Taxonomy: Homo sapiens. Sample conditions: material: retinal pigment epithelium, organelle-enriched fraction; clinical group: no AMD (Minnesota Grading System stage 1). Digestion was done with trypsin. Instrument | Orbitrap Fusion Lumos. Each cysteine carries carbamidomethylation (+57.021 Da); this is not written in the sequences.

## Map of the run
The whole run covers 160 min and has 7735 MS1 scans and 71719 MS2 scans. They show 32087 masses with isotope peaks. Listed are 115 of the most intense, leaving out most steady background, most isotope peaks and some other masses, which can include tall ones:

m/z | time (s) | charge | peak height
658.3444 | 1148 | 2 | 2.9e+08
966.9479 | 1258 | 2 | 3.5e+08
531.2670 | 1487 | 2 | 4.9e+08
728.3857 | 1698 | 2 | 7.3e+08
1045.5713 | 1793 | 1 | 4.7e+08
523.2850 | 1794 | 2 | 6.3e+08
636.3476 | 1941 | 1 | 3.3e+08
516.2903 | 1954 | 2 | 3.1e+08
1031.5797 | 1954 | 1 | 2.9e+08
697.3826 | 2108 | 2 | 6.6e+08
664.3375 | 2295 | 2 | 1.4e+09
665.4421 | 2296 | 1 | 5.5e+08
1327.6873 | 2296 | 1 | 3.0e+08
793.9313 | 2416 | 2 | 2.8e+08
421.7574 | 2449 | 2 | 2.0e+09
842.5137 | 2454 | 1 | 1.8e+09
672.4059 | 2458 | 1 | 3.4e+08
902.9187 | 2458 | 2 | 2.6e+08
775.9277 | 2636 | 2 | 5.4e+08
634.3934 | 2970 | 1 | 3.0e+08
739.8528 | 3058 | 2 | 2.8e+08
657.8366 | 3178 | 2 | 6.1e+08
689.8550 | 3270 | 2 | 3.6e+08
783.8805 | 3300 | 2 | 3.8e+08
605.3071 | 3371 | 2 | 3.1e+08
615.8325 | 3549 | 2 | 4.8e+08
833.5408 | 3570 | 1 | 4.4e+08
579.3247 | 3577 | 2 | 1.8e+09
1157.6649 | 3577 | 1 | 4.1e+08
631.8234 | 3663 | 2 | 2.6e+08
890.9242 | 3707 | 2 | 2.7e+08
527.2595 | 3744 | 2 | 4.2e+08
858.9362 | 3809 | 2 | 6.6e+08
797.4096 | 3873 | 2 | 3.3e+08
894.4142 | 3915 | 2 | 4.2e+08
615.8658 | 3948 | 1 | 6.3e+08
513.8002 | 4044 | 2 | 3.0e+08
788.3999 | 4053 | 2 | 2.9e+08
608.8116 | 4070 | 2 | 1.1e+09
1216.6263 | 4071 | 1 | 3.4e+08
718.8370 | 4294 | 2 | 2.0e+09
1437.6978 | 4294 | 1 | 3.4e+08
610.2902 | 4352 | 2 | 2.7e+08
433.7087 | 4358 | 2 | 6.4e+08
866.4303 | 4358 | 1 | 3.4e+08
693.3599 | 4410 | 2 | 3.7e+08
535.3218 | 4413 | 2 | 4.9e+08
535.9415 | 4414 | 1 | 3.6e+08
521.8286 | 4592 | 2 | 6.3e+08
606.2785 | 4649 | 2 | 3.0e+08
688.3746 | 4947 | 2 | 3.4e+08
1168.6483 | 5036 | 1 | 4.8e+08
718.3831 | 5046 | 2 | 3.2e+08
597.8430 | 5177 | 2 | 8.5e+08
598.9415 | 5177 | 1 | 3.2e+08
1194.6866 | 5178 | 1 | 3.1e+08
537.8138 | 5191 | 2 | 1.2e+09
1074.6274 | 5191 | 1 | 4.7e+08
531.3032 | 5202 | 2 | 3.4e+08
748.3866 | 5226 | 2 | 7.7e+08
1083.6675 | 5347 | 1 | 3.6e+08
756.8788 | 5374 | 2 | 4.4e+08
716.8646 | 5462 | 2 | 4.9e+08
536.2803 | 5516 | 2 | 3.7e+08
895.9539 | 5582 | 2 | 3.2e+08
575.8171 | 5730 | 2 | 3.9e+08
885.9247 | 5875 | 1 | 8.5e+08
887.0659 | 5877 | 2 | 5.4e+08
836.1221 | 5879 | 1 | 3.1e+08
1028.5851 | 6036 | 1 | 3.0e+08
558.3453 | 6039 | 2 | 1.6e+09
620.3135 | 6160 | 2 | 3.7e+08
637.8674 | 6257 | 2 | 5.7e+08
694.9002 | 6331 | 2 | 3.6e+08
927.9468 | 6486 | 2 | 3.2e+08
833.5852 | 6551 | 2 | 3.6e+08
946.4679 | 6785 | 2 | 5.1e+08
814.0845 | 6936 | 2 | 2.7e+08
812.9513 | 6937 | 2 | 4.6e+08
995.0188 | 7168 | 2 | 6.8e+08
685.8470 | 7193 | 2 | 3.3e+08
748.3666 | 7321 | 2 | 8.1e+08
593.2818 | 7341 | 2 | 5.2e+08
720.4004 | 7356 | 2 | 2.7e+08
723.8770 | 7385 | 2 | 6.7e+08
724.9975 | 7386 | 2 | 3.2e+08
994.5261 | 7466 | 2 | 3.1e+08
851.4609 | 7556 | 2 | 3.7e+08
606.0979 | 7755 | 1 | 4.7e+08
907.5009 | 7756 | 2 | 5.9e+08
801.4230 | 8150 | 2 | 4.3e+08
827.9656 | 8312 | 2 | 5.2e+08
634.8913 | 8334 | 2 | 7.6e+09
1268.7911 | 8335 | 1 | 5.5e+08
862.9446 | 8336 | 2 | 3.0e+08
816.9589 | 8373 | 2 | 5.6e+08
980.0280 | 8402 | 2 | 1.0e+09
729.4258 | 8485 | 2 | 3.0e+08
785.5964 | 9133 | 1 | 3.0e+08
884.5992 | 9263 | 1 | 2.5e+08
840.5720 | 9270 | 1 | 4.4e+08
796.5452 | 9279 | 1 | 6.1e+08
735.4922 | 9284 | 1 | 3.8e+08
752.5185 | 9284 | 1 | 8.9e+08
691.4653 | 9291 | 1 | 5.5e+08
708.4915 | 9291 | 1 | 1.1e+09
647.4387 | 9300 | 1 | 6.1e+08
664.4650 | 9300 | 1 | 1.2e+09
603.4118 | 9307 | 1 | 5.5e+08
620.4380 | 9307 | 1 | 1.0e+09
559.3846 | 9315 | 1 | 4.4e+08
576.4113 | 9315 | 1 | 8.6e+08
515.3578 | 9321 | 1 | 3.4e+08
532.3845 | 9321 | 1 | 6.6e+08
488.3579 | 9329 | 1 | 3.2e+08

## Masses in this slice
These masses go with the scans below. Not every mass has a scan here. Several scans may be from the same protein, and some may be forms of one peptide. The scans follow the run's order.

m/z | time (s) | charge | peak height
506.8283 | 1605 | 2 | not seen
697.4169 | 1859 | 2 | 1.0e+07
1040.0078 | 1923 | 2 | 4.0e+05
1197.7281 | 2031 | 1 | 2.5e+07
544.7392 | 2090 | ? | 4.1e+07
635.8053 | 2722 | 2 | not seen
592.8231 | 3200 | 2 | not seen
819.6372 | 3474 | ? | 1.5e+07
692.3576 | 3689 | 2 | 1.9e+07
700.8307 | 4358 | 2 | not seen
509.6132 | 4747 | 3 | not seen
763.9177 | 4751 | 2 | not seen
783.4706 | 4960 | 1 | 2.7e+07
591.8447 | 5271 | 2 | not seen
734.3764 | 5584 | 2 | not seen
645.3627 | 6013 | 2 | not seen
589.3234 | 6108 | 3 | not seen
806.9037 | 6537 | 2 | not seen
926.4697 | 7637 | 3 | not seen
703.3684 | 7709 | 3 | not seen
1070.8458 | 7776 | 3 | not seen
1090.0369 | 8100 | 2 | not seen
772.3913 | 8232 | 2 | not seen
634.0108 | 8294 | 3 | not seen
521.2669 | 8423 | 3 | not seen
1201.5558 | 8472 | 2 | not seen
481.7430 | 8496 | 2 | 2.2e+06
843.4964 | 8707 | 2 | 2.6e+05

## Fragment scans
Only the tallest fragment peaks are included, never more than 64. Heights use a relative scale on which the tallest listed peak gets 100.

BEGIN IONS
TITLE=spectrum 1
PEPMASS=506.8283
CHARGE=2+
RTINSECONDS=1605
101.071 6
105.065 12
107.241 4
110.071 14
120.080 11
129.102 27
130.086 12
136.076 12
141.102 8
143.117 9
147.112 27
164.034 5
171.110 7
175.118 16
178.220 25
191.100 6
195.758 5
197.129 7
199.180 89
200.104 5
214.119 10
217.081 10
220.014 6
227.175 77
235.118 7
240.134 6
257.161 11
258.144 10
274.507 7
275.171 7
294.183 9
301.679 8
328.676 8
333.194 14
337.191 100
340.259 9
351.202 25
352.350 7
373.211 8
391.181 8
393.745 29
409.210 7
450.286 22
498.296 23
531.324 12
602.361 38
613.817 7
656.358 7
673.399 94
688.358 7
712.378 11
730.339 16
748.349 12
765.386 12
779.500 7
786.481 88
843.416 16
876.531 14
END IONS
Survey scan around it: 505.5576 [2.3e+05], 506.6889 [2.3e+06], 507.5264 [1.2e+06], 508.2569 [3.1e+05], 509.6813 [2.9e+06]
Candidate sequences:
* LLIAAQKQK (99%)
From: Erlin-2 (ERLIN2, O94905) (or a close relative)
Assigned peaks: 673.399 = y6+ | 199.180 = a2+ | 786.481 = y7+ | 227.175 = b2+ | 602.361 = y5+ | 393.745 = y7++ | 129.102 = y1-H2O+ | 147.112 = y1+ | 450.286 = y8++ | 130.086 = y1-NH3+ | 531.324 = y4+ | 257.161 = y2-H2O+ | 258.144 = y2-NH3+ | 340.259 = b3+ | 275.171 = y2+ | 101.071 = immonium Q | 200.104 = AQ internal

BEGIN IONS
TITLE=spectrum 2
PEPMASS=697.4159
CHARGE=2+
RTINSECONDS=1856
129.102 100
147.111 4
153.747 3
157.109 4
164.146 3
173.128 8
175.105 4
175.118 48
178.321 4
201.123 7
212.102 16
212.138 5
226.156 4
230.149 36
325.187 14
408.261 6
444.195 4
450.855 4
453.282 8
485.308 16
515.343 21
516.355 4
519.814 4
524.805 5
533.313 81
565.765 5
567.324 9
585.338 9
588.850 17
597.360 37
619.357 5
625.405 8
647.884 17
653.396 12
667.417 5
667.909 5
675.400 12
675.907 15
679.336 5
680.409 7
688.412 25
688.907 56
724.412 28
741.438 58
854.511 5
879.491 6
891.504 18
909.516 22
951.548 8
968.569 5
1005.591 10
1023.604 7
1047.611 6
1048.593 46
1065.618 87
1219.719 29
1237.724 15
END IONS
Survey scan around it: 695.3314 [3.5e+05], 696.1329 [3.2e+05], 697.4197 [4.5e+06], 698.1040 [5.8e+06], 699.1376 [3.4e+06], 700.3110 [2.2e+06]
Candidate sequences:
* VTKPNIPEAIRR (99%)
From: Erlin-2 (ERLIN2, O94905)
Assigned peaks: 1065.618 = y9+ | 533.313 = y9++ | 741.438 = y6+ | 688.907 = p-NH3++ | 175.118 = y1+ | 1048.593 = y9-NH3+ | 597.360 = y10++ | 230.149 = TK internal | 1219.719 = b11+ | 724.412 = y6-NH3+ | 688.412 = p-H2O++ | 515.343 = y4+ | 588.850 = y10-NH3++ | 647.884 = y11++ | 212.102 = PN internal | 325.187 = PNI internal | 653.396 = b6+ | 567.324 = PEAIR internal | 173.128 = a2+ | 625.405 = a6+ | 453.282 = KPNI internal | 951.548 = y8-NH3+ | 201.123 = b2+ | 408.261 = b4-H2O+ | 879.491 = b8+ | 1047.611 = y9-H2O+ | 854.511 = y7+ | 524.805 = y9-NH3++ | 212.138 = TK-H2O internal | 968.569 = y8+ | 226.156 = KP internal | 157.109 = y1-H2O+

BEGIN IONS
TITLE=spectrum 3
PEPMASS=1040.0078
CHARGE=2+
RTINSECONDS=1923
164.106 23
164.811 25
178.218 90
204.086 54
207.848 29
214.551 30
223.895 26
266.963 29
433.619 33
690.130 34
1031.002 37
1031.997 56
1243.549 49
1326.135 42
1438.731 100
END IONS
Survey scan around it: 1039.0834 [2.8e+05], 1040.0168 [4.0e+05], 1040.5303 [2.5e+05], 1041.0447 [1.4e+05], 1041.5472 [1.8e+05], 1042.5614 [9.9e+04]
Candidate sequences: not identified

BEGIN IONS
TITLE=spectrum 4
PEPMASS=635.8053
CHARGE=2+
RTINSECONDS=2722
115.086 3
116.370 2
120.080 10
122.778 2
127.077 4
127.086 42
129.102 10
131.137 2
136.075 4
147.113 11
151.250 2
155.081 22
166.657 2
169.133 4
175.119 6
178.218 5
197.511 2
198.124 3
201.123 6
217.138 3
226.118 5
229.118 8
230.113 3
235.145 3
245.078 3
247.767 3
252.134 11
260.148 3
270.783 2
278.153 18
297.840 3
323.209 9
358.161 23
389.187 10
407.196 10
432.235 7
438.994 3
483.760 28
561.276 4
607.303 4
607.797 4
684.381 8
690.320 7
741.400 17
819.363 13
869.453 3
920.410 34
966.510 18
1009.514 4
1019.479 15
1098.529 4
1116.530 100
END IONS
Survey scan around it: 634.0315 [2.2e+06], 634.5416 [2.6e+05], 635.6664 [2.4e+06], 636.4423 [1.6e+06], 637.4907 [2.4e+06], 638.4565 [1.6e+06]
Candidate sequences:
* GPPVTEEEWAR (99%)
From: TBC1 domain family member 17 (TBC1D17, Q9HA65)
Assigned peaks: 1116.530 = y9+ | 127.086 = a2+ | 920.410 = y7+ | 155.081 = b2+ | 1019.479 = y8+ | 819.363 = y6+ | 252.134 = b3+ | 690.320 = y5+ | 432.235 = y3+ | 201.123 = VT internal | 175.119 = y1+ | 1098.529 = y9-H2O+ | 561.276 = y4+

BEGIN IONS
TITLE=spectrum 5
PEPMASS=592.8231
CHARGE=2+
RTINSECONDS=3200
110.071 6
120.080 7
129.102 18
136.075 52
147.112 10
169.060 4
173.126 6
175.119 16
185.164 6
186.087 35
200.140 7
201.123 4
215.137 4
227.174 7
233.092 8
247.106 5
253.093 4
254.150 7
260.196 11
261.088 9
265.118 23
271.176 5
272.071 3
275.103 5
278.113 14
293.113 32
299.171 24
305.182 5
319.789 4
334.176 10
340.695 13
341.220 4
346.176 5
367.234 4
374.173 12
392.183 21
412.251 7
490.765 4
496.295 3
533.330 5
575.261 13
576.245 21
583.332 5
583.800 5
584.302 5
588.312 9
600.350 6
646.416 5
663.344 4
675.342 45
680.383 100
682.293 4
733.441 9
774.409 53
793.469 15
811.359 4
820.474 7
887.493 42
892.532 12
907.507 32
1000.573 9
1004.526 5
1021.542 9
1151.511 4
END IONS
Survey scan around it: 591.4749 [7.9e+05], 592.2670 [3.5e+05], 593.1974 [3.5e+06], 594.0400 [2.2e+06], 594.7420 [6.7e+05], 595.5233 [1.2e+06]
Candidate sequences:
* EYVIPSLAHR (99%)
From: Protein FAM8A1 (FAM8A1, Q9UBU6)
Assigned peaks: 680.383 = y6+ | 136.075 = immonium Y | 293.113 = b2+ | 265.118 = a2+ | 392.183 = b3+ | 175.119 = y1+ | 793.469 = y7+ | 340.695 = y6++ | 374.173 = b3-H2O+ | 892.532 = y8+ | 110.071 = immonium H | 583.332 = y5+ | 275.103 = b2-H2O+ | 496.295 = y4+
Apparently also in the isolation window: ANILVSGNEIR [z=2] - 186.087 = b2+ | 299.171 = b3+ | 588.312 = y5+ | 675.342 = y6+ | 774.409 = y7+ | 887.493 = y8+ | 1000.573 = y9+

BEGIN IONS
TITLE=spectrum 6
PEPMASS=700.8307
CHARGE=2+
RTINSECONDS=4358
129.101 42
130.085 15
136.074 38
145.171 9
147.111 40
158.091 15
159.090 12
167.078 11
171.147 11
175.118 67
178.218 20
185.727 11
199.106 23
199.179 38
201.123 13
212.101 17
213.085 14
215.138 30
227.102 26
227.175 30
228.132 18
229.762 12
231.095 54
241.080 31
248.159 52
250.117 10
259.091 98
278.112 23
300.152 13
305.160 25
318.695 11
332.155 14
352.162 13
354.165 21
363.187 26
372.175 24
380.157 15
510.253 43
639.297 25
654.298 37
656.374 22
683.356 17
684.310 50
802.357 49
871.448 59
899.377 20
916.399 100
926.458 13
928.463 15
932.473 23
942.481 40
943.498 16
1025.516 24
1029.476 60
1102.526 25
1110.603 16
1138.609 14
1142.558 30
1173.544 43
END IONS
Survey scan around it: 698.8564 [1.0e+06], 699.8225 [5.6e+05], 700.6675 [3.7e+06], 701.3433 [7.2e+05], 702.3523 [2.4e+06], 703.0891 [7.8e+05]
Candidate sequences:
* EEIINYEFDTK (99%)
From: Signal peptide peptidase (HM13, Q8TCT9)
Assigned peaks: 916.399 = y7+ | 259.091 = b2+ | 1029.476 = y8+ | 231.095 = a2+ | 248.159 = y2+ | 802.357 = y6+ | 510.253 = y4+ | 129.101 = y1-H2O+ | 147.111 = y1+ | 136.074 = immonium Y | 199.179 = II-CO internal | 241.080 = b2-H2O+ | 227.175 = II internal | 1142.558 = y9+ | 363.187 = y3+ | 639.297 = y5+ | 372.175 = b3+ | 278.112 = NY internal | 354.165 = b3-H2O+ | 899.377 = y7-NH3+ | 228.132 = IN internal | 130.085 = y1-NH3+ | 250.117 = NY-CO internal

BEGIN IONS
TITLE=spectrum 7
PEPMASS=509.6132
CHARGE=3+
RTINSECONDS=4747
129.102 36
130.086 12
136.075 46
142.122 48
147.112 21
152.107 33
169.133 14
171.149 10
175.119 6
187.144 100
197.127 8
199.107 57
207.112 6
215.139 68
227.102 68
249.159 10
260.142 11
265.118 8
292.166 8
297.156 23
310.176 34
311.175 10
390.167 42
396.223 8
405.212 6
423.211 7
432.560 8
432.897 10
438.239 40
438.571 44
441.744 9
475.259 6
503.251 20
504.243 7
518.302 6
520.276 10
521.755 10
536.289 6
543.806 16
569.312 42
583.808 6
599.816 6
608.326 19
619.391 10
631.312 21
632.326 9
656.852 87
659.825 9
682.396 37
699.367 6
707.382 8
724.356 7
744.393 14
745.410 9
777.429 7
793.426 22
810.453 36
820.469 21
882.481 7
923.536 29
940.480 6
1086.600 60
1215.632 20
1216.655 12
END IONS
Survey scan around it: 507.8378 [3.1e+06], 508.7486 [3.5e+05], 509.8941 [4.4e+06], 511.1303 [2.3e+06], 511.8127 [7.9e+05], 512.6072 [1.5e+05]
Candidate sequences:
* LTPEYLQLMKYK (99%)
From: Erlin-2 (ERLIN2, O94905)
Assigned peaks: 187.144 = a2+ | 656.852 = y10++ | 227.102 = PE internal | 215.139 = b2+ | 1086.600 = y8+ | 199.107 = TP internal | 136.075 = immonium Y | 438.571 = y10+++ isotope | 390.167 = PEY internal | 569.312 = y4+ | 438.239 = y10+++ | 682.396 = y5+ | 129.102 = y1-H2O+ | 810.453 = y6+ | 310.176 = y2+ | 923.536 = y7+ | 793.426 = y6-NH3+ | 147.112 = y1+ | 631.312 = PEYLQ internal | 503.251 = PEYL internal | 1215.632 = y9+ | 608.326 = y9++ | 543.806 = y8++ | 744.393 = PEYLQL internal | 130.086 = y1-NH3+ | 260.142 = MK internal | 292.166 = y2-H2O+ | 707.382 = y11++ | 197.127 = b2-H2O+ | 699.367 = b6-H2O+ | 405.212 = YLQ internal | 599.816 = y9-NH3++ | 536.289 = LMKY internal

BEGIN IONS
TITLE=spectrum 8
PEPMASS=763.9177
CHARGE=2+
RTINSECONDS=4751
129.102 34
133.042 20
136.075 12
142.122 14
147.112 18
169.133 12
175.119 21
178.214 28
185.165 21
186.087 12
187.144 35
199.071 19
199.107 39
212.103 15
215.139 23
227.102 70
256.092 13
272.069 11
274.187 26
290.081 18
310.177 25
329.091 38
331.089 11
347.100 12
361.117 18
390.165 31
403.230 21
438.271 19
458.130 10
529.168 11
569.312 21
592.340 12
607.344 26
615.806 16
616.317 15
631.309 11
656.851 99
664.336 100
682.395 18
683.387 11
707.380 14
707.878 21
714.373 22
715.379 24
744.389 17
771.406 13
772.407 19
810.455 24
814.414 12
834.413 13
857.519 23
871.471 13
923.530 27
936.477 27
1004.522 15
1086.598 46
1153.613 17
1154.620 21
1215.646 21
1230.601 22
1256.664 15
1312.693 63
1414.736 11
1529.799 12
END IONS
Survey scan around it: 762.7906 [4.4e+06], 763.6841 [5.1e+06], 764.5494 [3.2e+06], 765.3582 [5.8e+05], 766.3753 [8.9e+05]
The same neutral mass as scan 7, at another charge and at about the same time. Shared peaks include scan 7's y4+, y5+, y6+, y7+, y8+, y9+, y10++ and y11++.
Candidate sequences:
* LTPEYLQLMKYK (99%)
From: Erlin-2 (ERLIN2, O94905)
Assigned peaks: 656.851 = y10++ | 1312.693 = y10+ | 1086.598 = y8+ | 187.144 = a2+ | 129.102 = y1-H2O+ | 390.165 = PEY internal | 923.530 = y7+ | 310.177 = y2+ | 810.455 = y6+ | 215.139 = b2+ | 569.312 = y4+ | 1215.646 = y9+ | 707.878 = y11++ isotope | 438.271 = y3+ | 682.395 = y5+ | 147.112 = y1+ | 744.389 = PEYLQL internal | 707.380 = y11++ | 136.075 = immonium Y | 631.309 = PEYLQ internal

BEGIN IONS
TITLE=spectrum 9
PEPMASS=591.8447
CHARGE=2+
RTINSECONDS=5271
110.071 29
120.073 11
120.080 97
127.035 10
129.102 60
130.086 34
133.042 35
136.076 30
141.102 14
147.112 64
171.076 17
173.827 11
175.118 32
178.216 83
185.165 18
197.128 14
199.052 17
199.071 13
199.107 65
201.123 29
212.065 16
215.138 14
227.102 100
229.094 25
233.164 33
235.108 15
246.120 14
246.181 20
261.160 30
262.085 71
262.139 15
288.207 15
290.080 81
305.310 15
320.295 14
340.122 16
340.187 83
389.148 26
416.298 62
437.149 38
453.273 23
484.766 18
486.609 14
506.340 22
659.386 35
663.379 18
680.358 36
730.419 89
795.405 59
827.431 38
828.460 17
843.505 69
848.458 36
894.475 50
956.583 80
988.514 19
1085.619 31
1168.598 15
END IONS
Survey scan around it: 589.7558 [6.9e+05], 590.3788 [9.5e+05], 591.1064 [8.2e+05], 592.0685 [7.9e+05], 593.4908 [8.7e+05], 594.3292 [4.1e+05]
Candidate sequences:
* PELLAQDIRK (99%)
From: Epoxide hydrolase 1 (EPHX1, P07099)
Assigned peaks: 227.102 = b2+ | 730.419 = y6+ | 340.187 = b3+ | 956.583 = y8+ | 843.505 = y7+ | 199.107 = a2+ | 147.112 = y1+ | 416.298 = y3+ | 129.102 = y1-H2O+ | 659.386 = y5+ | 130.086 = y1-NH3+ | 1085.619 = y9+ | 453.273 = b4+

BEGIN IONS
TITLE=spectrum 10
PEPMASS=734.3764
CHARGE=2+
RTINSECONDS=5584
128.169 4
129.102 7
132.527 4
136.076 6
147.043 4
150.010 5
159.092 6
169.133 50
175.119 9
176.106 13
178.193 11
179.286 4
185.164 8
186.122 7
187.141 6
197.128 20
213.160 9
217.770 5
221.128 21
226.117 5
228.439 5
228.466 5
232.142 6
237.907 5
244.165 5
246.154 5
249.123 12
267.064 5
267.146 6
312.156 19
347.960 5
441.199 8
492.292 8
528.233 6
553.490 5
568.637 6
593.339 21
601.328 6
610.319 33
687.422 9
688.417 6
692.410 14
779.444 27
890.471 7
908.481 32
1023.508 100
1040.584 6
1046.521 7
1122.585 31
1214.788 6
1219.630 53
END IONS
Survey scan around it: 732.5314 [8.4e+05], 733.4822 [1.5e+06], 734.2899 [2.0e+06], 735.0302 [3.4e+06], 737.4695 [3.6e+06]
Candidate sequences:
* FTPVDESVTFIGR (99%)
From: WASH complex subunit 5 (WASHC5, Q12768)
Assigned peaks: 1023.508 = y9+ | 1219.630 = y11+ | 169.133 = PV-CO internal | 610.319 = y11++ | 908.481 = y8+ | 1122.585 = y10+ | 779.444 = y7+ | 221.128 = a2+ | 593.339 = y5+ | 197.128 = PV internal | 312.156 = PVD internal | 692.410 = y6+ | 249.123 = b2+ | 175.119 = y1+ | 492.292 = y4+ | 441.199 = PVDE internal | 890.471 = y8-H2O+ | 528.233 = PVDES internal | 232.142 = y2+

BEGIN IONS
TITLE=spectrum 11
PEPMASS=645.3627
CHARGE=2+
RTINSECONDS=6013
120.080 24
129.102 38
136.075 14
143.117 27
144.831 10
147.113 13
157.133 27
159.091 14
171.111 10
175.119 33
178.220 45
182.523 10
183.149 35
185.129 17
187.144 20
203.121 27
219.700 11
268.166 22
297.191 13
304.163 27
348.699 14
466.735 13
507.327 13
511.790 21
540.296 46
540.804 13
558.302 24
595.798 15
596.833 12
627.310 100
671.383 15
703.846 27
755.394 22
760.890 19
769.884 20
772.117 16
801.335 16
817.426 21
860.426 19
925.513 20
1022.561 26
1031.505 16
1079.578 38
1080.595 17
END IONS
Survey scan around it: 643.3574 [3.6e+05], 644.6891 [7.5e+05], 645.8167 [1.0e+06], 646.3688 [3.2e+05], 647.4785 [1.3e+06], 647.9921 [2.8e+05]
Candidate sequences:
* PLGPGLKPPEER (99%)
From: Trifunctional enzyme subunit alpha, mitochondrial (HADHA, P40939)
Assigned peaks: 627.310 = y5+ | 540.296 = y10++ | 1079.578 = y10+ | 183.149 = a2+ | 175.119 = y1+ | 304.163 = y2+ | 143.117 = LG-CO internal | 1022.561 = y9+ | 558.302 = b11++ | 268.166 = b3+ | 755.394 = y6+ | 511.790 = y9++ | 925.513 = y8+ | 596.833 = y11++ | 171.111 = LG internal

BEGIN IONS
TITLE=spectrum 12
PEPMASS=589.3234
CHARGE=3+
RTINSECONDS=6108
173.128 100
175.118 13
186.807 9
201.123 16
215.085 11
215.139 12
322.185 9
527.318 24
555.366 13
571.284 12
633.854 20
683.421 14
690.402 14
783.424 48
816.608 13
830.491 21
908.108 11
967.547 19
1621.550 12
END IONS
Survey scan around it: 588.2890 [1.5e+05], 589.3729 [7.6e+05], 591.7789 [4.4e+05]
Candidate sequences:
* SLGELGLEHFQAPLVR (99%)
From: Opioid growth factor receptor (OGFR, Q9NZT2)
Assigned peaks: 173.128 = a2+ | 783.424 = y14++ | 830.491 = y7+ | 633.854 = y11++ | 967.547 = y8+ | 201.123 = b2+ | 683.421 = y6+ | 690.402 = y12++ | 175.118 = y1+ | 555.366 = y5+

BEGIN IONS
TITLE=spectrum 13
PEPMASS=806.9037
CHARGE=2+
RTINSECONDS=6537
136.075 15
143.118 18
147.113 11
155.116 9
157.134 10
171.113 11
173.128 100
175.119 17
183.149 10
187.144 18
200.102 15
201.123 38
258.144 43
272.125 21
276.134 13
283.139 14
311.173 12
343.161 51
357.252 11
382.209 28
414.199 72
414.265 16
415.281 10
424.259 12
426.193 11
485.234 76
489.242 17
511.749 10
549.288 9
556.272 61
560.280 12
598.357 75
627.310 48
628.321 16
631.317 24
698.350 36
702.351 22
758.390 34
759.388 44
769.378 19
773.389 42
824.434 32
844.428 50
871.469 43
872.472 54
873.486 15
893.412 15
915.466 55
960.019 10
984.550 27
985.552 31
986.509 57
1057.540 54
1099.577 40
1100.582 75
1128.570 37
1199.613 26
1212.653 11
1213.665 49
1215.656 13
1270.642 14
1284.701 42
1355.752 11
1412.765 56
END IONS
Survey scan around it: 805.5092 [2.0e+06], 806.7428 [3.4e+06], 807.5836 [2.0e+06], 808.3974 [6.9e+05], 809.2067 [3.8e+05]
Candidate sequences:
* (ac)-GTAAAAAAAAAAAAAGEGAR (99%)
From: Magnesium transporter NIPA1 (NIPA1, Q7RTP0)
Assigned peaks: 485.234 = b6+ | 414.199 = b5+ | 556.272 = b7+ | 986.509 = y12+ | 915.466 = y11+ | 1057.540 = y13+ | 343.161 = b4+ | 844.428 = y10+ | 627.310 = b8+ | 773.389 = y9+ | 1128.570 = y14+ | 698.350 = b9+ | 1199.613 = y15+ | 631.317 = y7+ | 702.351 = y8+ | 272.125 = b3+ | 769.378 = b10+ | 489.242 = y5+ | 175.119 = y1+ | 200.102 = AAG internal | 1270.642 = y16+ | 560.280 = y6+
Apparently also in the isolation window: TVGAALDILCPSGPIK [z=2] - 147.113 = y1+ | 201.123 = b2+ | 258.144 = b3+ | 357.252 = y3+ | 598.357 = y6+ | 758.390 = y7+ | 871.469 = y8+ | 984.550 = y9+ | 1099.577 = y10+

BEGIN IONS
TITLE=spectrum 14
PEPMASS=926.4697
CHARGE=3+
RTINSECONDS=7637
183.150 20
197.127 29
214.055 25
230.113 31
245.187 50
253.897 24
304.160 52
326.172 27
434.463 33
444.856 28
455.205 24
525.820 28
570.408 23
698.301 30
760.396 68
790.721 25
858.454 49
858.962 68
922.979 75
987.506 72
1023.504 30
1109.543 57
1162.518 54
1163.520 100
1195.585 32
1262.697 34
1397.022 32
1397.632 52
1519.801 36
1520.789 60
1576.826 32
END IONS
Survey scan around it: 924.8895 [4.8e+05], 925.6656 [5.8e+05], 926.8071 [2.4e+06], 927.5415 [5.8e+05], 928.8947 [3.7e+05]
Candidate sequences:
* VVEKDNDVLLHWAPVEEAGDSTQIL (90%)
From: TBC1 domain family member 17 (TBC1D17, Q9HA65)
Assigned peaks: 922.979 = b16++ | 987.506 = b17++ | 858.962 = b15++ isotope | 760.396 = b13++ | 245.187 = y2+ | 858.454 = b15++ | 1519.801 = b13+ | 1262.697 = b11+ | 326.172 = PVE internal

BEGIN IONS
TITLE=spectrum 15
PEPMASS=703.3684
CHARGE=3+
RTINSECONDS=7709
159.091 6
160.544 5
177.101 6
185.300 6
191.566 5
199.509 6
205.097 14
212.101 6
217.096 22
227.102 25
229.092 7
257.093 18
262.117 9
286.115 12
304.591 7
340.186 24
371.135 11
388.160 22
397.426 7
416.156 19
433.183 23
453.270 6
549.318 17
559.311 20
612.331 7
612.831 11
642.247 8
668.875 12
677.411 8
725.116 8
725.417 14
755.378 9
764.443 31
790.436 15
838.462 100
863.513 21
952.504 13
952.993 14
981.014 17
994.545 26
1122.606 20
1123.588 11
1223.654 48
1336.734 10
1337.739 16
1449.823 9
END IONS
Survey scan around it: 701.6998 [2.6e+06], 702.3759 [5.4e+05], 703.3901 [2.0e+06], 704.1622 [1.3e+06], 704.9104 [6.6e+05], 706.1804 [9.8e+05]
Candidate sequences:
* FGGGNPELLTQMVSKGFLGR (99%)
From: Trifunctional enzyme subunit alpha, mitochondrial (HADHA, P40939)
Assigned peaks: 838.462 = y15++ | 1223.654 = y11+ | 764.443 = y7+ | 994.545 = y9+ | 227.102 = PE internal | 340.186 = PEL internal | 433.183 = b5+ | 863.513 = y8+ | 1122.606 = y10+ | 416.156 = b5-NH3+ | 549.318 = y5+ | 981.014 = y19++ | 725.417 = y13++ | 205.097 = b2+ | 952.504 = y18++ | 668.875 = y12++ | 286.115 = GGGN internal | 612.831 = y11++ isotope | 1336.734 = y12+ | 1449.823 = y13+ | 262.117 = b3+ | 642.247 = b7-NH3+ | 677.411 = y6+ | 612.331 = y11++ | 229.092 = GGN internal | 212.101 = NP internal | 453.270 = PELL internal | 177.101 = a2+

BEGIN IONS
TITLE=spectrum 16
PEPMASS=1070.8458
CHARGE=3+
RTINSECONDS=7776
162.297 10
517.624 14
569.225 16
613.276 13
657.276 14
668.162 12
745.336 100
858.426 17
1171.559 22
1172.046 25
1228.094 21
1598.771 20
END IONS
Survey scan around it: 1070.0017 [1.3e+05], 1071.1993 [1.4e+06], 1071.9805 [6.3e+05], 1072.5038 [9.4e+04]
Candidate sequences:
* AAEEANAVLGLDTQGDHMVMLSVIPGEAEDK (60%)
* another sequence or form (40%)
From: Thioredoxin domain-containing protein 15 (TXNDC15, Q96J42), if the peptide is right
Assigned peaks: 745.336 = y7+ | 1171.559 = y22++ | 1228.094 = y23++ | 858.426 = y8+ | 569.225 = b6-NH3+ | 657.276 = b7+

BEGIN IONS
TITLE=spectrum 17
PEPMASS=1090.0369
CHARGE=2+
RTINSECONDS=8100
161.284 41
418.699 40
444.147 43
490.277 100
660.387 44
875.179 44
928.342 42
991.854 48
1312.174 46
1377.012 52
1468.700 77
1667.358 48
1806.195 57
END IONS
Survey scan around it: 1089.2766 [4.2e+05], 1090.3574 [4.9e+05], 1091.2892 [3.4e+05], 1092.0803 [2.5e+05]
Candidate sequences:
* SVYITFSDYESVQGLPAFR (60%)
* another sequence or form (40%)
From: Lysosome membrane protein 2 (SCARB2, Q14108), if the peptide is right
Assigned peaks: 490.277 = y4+ | 1468.700 = y13+ | 660.387 = y6+

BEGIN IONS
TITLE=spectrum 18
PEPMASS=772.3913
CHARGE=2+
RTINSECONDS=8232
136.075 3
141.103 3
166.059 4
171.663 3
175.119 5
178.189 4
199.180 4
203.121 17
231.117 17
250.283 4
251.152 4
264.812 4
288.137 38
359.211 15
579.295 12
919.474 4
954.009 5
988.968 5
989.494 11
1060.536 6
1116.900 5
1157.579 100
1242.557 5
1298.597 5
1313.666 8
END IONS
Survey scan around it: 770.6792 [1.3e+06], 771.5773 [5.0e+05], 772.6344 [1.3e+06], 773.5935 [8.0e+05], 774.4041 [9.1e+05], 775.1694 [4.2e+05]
Candidate sequences:
* MVGVPAALD(-h2o)MMLTGR (25%)
* MVGVPAALDMMLT(-h2o)GR (10%)
* another sequence or form (65%)
The fragments leave the site open.
From: Trifunctional enzyme subunit alpha, mitochondrial (HADHA, P40939), if the peptide is right
Assigned peaks, taking the likeliest candidate: 1157.579 = y11+ | 288.137 = b3+ | 203.121 = a2+ | 231.117 = b2+ | 579.295 = y11++ | 989.494 = y9+ | 1313.666 = y13+ | 1060.536 = y10+ | 175.119 = y1+

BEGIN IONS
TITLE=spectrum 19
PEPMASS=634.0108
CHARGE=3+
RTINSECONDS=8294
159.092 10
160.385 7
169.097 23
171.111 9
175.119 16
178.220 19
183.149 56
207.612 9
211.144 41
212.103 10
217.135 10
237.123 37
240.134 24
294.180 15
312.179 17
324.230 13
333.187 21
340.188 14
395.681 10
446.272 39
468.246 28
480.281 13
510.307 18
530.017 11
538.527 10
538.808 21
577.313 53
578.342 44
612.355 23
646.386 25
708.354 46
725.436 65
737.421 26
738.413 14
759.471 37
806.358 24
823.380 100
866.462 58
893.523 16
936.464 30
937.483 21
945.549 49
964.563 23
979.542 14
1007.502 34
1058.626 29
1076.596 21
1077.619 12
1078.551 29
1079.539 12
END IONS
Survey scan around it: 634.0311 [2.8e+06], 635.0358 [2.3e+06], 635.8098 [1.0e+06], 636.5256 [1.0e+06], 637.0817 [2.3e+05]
Candidate sequences:
* LPKMVGVPAALDMMLTGR (99%)
From: Trifunctional enzyme subunit alpha, mitochondrial (HADHA, P40939)
Assigned peaks: 823.380 = y7+ | 725.436 = b7+ | 183.149 = a2+ | 577.313 = y5+ | 708.354 = y6+ | 211.144 = b2+ | 446.272 = y4+ | 1007.502 = y9+ | 936.464 = y8+ | 468.246 = PAALD internal | 806.358 = y7-NH3+ | 240.134 = PAA internal | 964.563 = b10+ | 612.355 = PKMVGV internal | 169.097 = PA internal | 333.187 = y3+ | 175.119 = y1+ | 893.523 = b9+
Apparently also in the isolation window: IPLWLTGSLLR [z=2] - 324.230 = b3+ | 510.307 = b4+ | 646.386 = y6+ | 759.471 = y7+ | 945.549 = y8+

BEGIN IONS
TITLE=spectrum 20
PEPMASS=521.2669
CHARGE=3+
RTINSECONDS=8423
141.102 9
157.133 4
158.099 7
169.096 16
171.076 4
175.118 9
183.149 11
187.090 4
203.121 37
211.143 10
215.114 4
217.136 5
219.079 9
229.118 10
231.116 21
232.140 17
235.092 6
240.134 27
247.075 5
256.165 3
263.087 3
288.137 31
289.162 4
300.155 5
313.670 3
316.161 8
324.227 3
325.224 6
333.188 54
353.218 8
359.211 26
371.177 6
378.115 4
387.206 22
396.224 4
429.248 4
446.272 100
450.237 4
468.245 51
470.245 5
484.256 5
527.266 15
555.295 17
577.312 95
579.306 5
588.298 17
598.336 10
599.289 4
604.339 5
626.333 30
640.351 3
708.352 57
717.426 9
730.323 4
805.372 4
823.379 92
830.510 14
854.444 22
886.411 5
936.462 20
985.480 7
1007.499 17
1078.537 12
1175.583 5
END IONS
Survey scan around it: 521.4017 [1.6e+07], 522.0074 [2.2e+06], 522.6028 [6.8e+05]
Against scan 19, the neutral mass is about 338.23 Da lighter. The peaks in common include scan 19's y1+, y3+, y4+, y5+, y6+, y7+, y8+ and y9+. Moved by the same mass: that scan's b7+ to 387.206 (b4+ here), b9+ to 555.295 (b6+ here), b10+ to 626.333 (b7+ here).
Candidate sequences:
* MVGVPAALDMMLTGR (99%)
From: Trifunctional enzyme subunit alpha, mitochondrial (HADHA, P40939)
Assigned peaks: 446.272 = y4+ | 577.312 = y5+ | 823.379 = y7+ | 708.352 = y6+ | 333.188 = y3+ | 468.245 = PAALD internal | 203.121 = a2+ | 288.137 = b3+ | 626.333 = b7+ | 240.134 = PAA internal | 359.211 = a4+ | 854.444 = b9+ | 387.206 = b4+ | 231.116 = b2+ | 936.462 = y8+ | 588.298 = y11++ | 1007.499 = y9+ | 555.295 = b6+ | 232.140 = y2+ | 169.096 = PA internal | 1078.537 = y10+ | 229.118 = LD internal | 598.336 = a7+ | 141.102 = PA-CO internal | 219.079 = DM-CO internal | 175.118 = y1+ | 353.218 = VGVP internal | 316.161 = y3-NH3+ | 985.480 = b10+ | 235.092 = MM-CO internal | 1175.583 = y11+ | 247.075 = DM internal | 300.155 = ALD internal | 484.256 = b5+ | 215.114 = y2-NH3+ | 805.372 = y7-H2O+ | 429.248 = y4-NH3+ | 378.115 = DMM internal | 289.162 = y5++ | 263.087 = MM internal | 256.165 = VGV internal

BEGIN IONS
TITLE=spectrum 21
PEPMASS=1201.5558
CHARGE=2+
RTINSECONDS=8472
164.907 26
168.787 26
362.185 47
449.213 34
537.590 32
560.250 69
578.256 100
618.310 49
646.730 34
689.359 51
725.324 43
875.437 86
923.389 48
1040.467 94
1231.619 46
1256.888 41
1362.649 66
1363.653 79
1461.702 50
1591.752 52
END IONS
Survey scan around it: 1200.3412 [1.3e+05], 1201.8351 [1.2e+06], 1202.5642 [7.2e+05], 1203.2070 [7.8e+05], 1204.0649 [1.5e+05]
Candidate sequences:
* (pyro)-ELHSEFSEVMNEIWASDQIR (75%)
* another sequence or form (25%)
From: Trifunctional enzyme subunit alpha, mitochondrial (HADHA, P40939), if the peptide is right
Assigned peaks: 578.256 = b5+ | 1040.467 = b9+ | 875.437 = y7+ | 1363.653 = y11+ isotope | 560.250 = b5-H2O+ | 1362.649 = y11+ | 689.359 = y6+ | 1461.702 = y12+ | 618.310 = y5+ | 923.389 = b8-H2O+ | 362.185 = b3+ | 1231.619 = y10+ | 725.324 = b6+ | 449.213 = b4+

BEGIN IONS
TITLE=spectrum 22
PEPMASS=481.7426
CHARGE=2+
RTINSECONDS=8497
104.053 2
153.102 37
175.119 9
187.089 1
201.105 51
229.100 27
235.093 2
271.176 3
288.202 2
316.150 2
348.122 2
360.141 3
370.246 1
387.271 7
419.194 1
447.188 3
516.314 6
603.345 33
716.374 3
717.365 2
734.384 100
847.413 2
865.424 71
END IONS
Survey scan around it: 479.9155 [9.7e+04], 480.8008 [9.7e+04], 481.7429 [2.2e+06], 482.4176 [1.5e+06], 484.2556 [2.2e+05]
Candidate sequences:
* PMMSEVIR (99%)
From: Trifunctional enzyme subunit alpha, mitochondrial (HADHA, P40939)
Assigned peaks: 734.384 = y6+ | 865.424 = y7+ | 201.105 = a2+ | 603.345 = y5+ | 229.100 = b2+ | 175.119 = y1+ | 387.271 = y3+ | 516.314 = y4+ | 271.176 = y2-NH3+ | 447.188 = MSEV internal | 716.374 = y6-H2O+ | 360.141 = b3+ | 104.053 = immonium M | 348.122 = MSE internal | 316.150 = SEV internal | 288.202 = y2+ | 717.365 = y6-NH3+ | 847.413 = y7-H2O+ | 370.246 = y3-NH3+

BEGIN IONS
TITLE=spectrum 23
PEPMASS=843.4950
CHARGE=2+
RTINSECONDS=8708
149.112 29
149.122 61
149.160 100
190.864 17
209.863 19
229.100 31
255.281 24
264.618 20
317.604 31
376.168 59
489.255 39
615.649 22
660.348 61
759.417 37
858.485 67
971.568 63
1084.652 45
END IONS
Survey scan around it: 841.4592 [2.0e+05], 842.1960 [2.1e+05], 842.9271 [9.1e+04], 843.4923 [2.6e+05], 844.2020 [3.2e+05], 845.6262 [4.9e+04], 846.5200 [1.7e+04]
Candidate sequences:
* LLPMFIIVVPGMISR (90%)
From: Sodium/myo-inositol cotransporter (SLC5A3, P53794)
Assigned peaks: 858.485 = y8+ | 971.568 = y9+ | 660.348 = y6+ | 376.168 = PMF internal | 1084.652 = y10+ | 489.255 = LPMF internal | 759.417 = y7+ | 229.100 = PM internal

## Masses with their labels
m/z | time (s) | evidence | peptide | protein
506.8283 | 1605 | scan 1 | LLIAAQKQK | ERLIN2 (or a close relative)
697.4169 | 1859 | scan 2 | VTKPNIPEAIRR | ERLIN2
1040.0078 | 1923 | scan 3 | unassigned | -
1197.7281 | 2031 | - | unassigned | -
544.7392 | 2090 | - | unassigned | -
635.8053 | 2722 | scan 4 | GPPVTEEEWAR | TBC1D17
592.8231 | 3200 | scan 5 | EYVIPSLAHR | FAM8A1
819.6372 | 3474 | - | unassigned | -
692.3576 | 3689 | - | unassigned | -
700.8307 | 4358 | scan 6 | EEIINYEFDTK | HM13
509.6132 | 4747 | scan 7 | LTPEYLQLMKYK | ERLIN2
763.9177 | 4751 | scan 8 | LTPEYLQLMKYK | ERLIN2
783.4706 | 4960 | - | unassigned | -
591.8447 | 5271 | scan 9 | PELLAQDIRK | EPHX1
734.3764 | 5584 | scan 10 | FTPVDESVTFIGR | WASHC5
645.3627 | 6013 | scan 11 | PLGPGLKPPEER | HADHA
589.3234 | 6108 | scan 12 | SLGELGLEHFQAPLVR | OGFR
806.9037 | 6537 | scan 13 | (ac)-GTAAAAAAAAAAAAAGEGAR | NIPA1
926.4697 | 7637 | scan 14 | VVEKDNDVLLHWAPVEEAGDSTQIL | TBC1D17
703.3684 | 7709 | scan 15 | FGGGNPELLTQMVSKGFLGR | HADHA
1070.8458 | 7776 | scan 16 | AAEEANAVLGLDTQGDHMVMLSVIPGEAEDK (uncertain) | TXNDC15, if the peptide is right
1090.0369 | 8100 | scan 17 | SVYITFSDYESVQGLPAFR (uncertain) | SCARB2, if the peptide is right
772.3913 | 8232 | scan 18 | MVGVPAALD(-h2o)MMLTGR (only a guess) | HADHA, if the peptide is right
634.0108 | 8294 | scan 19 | LPKMVGVPAALDMMLTGR | HADHA
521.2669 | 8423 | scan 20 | MVGVPAALDMMLTGR | HADHA
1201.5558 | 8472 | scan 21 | (pyro)-ELHSEFSEVMNEIWASDQIR (uncertain) | HADHA, if the peptide is right
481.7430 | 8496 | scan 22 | PMMSEVIR | HADHA
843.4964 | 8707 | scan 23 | LLPMFIIVVPGMISR | SLC5A3

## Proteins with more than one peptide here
- Scans 1, 2, 7 and 8: 3 peptides of Erlin-2 (ERLIN2, O94905). These scans cover residues 170-181, 193-201 and 276-287 of its 339 residues. 1 of the peptides could also come from a close relative.
- Scans 4 and 14: 2 peptides of TBC1 domain family member 17 (TBC1D17, Q9HA65). These scans cover residues 37-61 and 278-288 of its 648 residues.
- Scans 11, 15, 19, 20 and 22: 5 peptides of Trifunctional enzyme subunit alpha, mitochondrial (HADHA, P40939). These scans cover residues 188-205, 224-235, 553-560 and 611-630 of its 763 residues. Scans 18 and 21 may belong here too.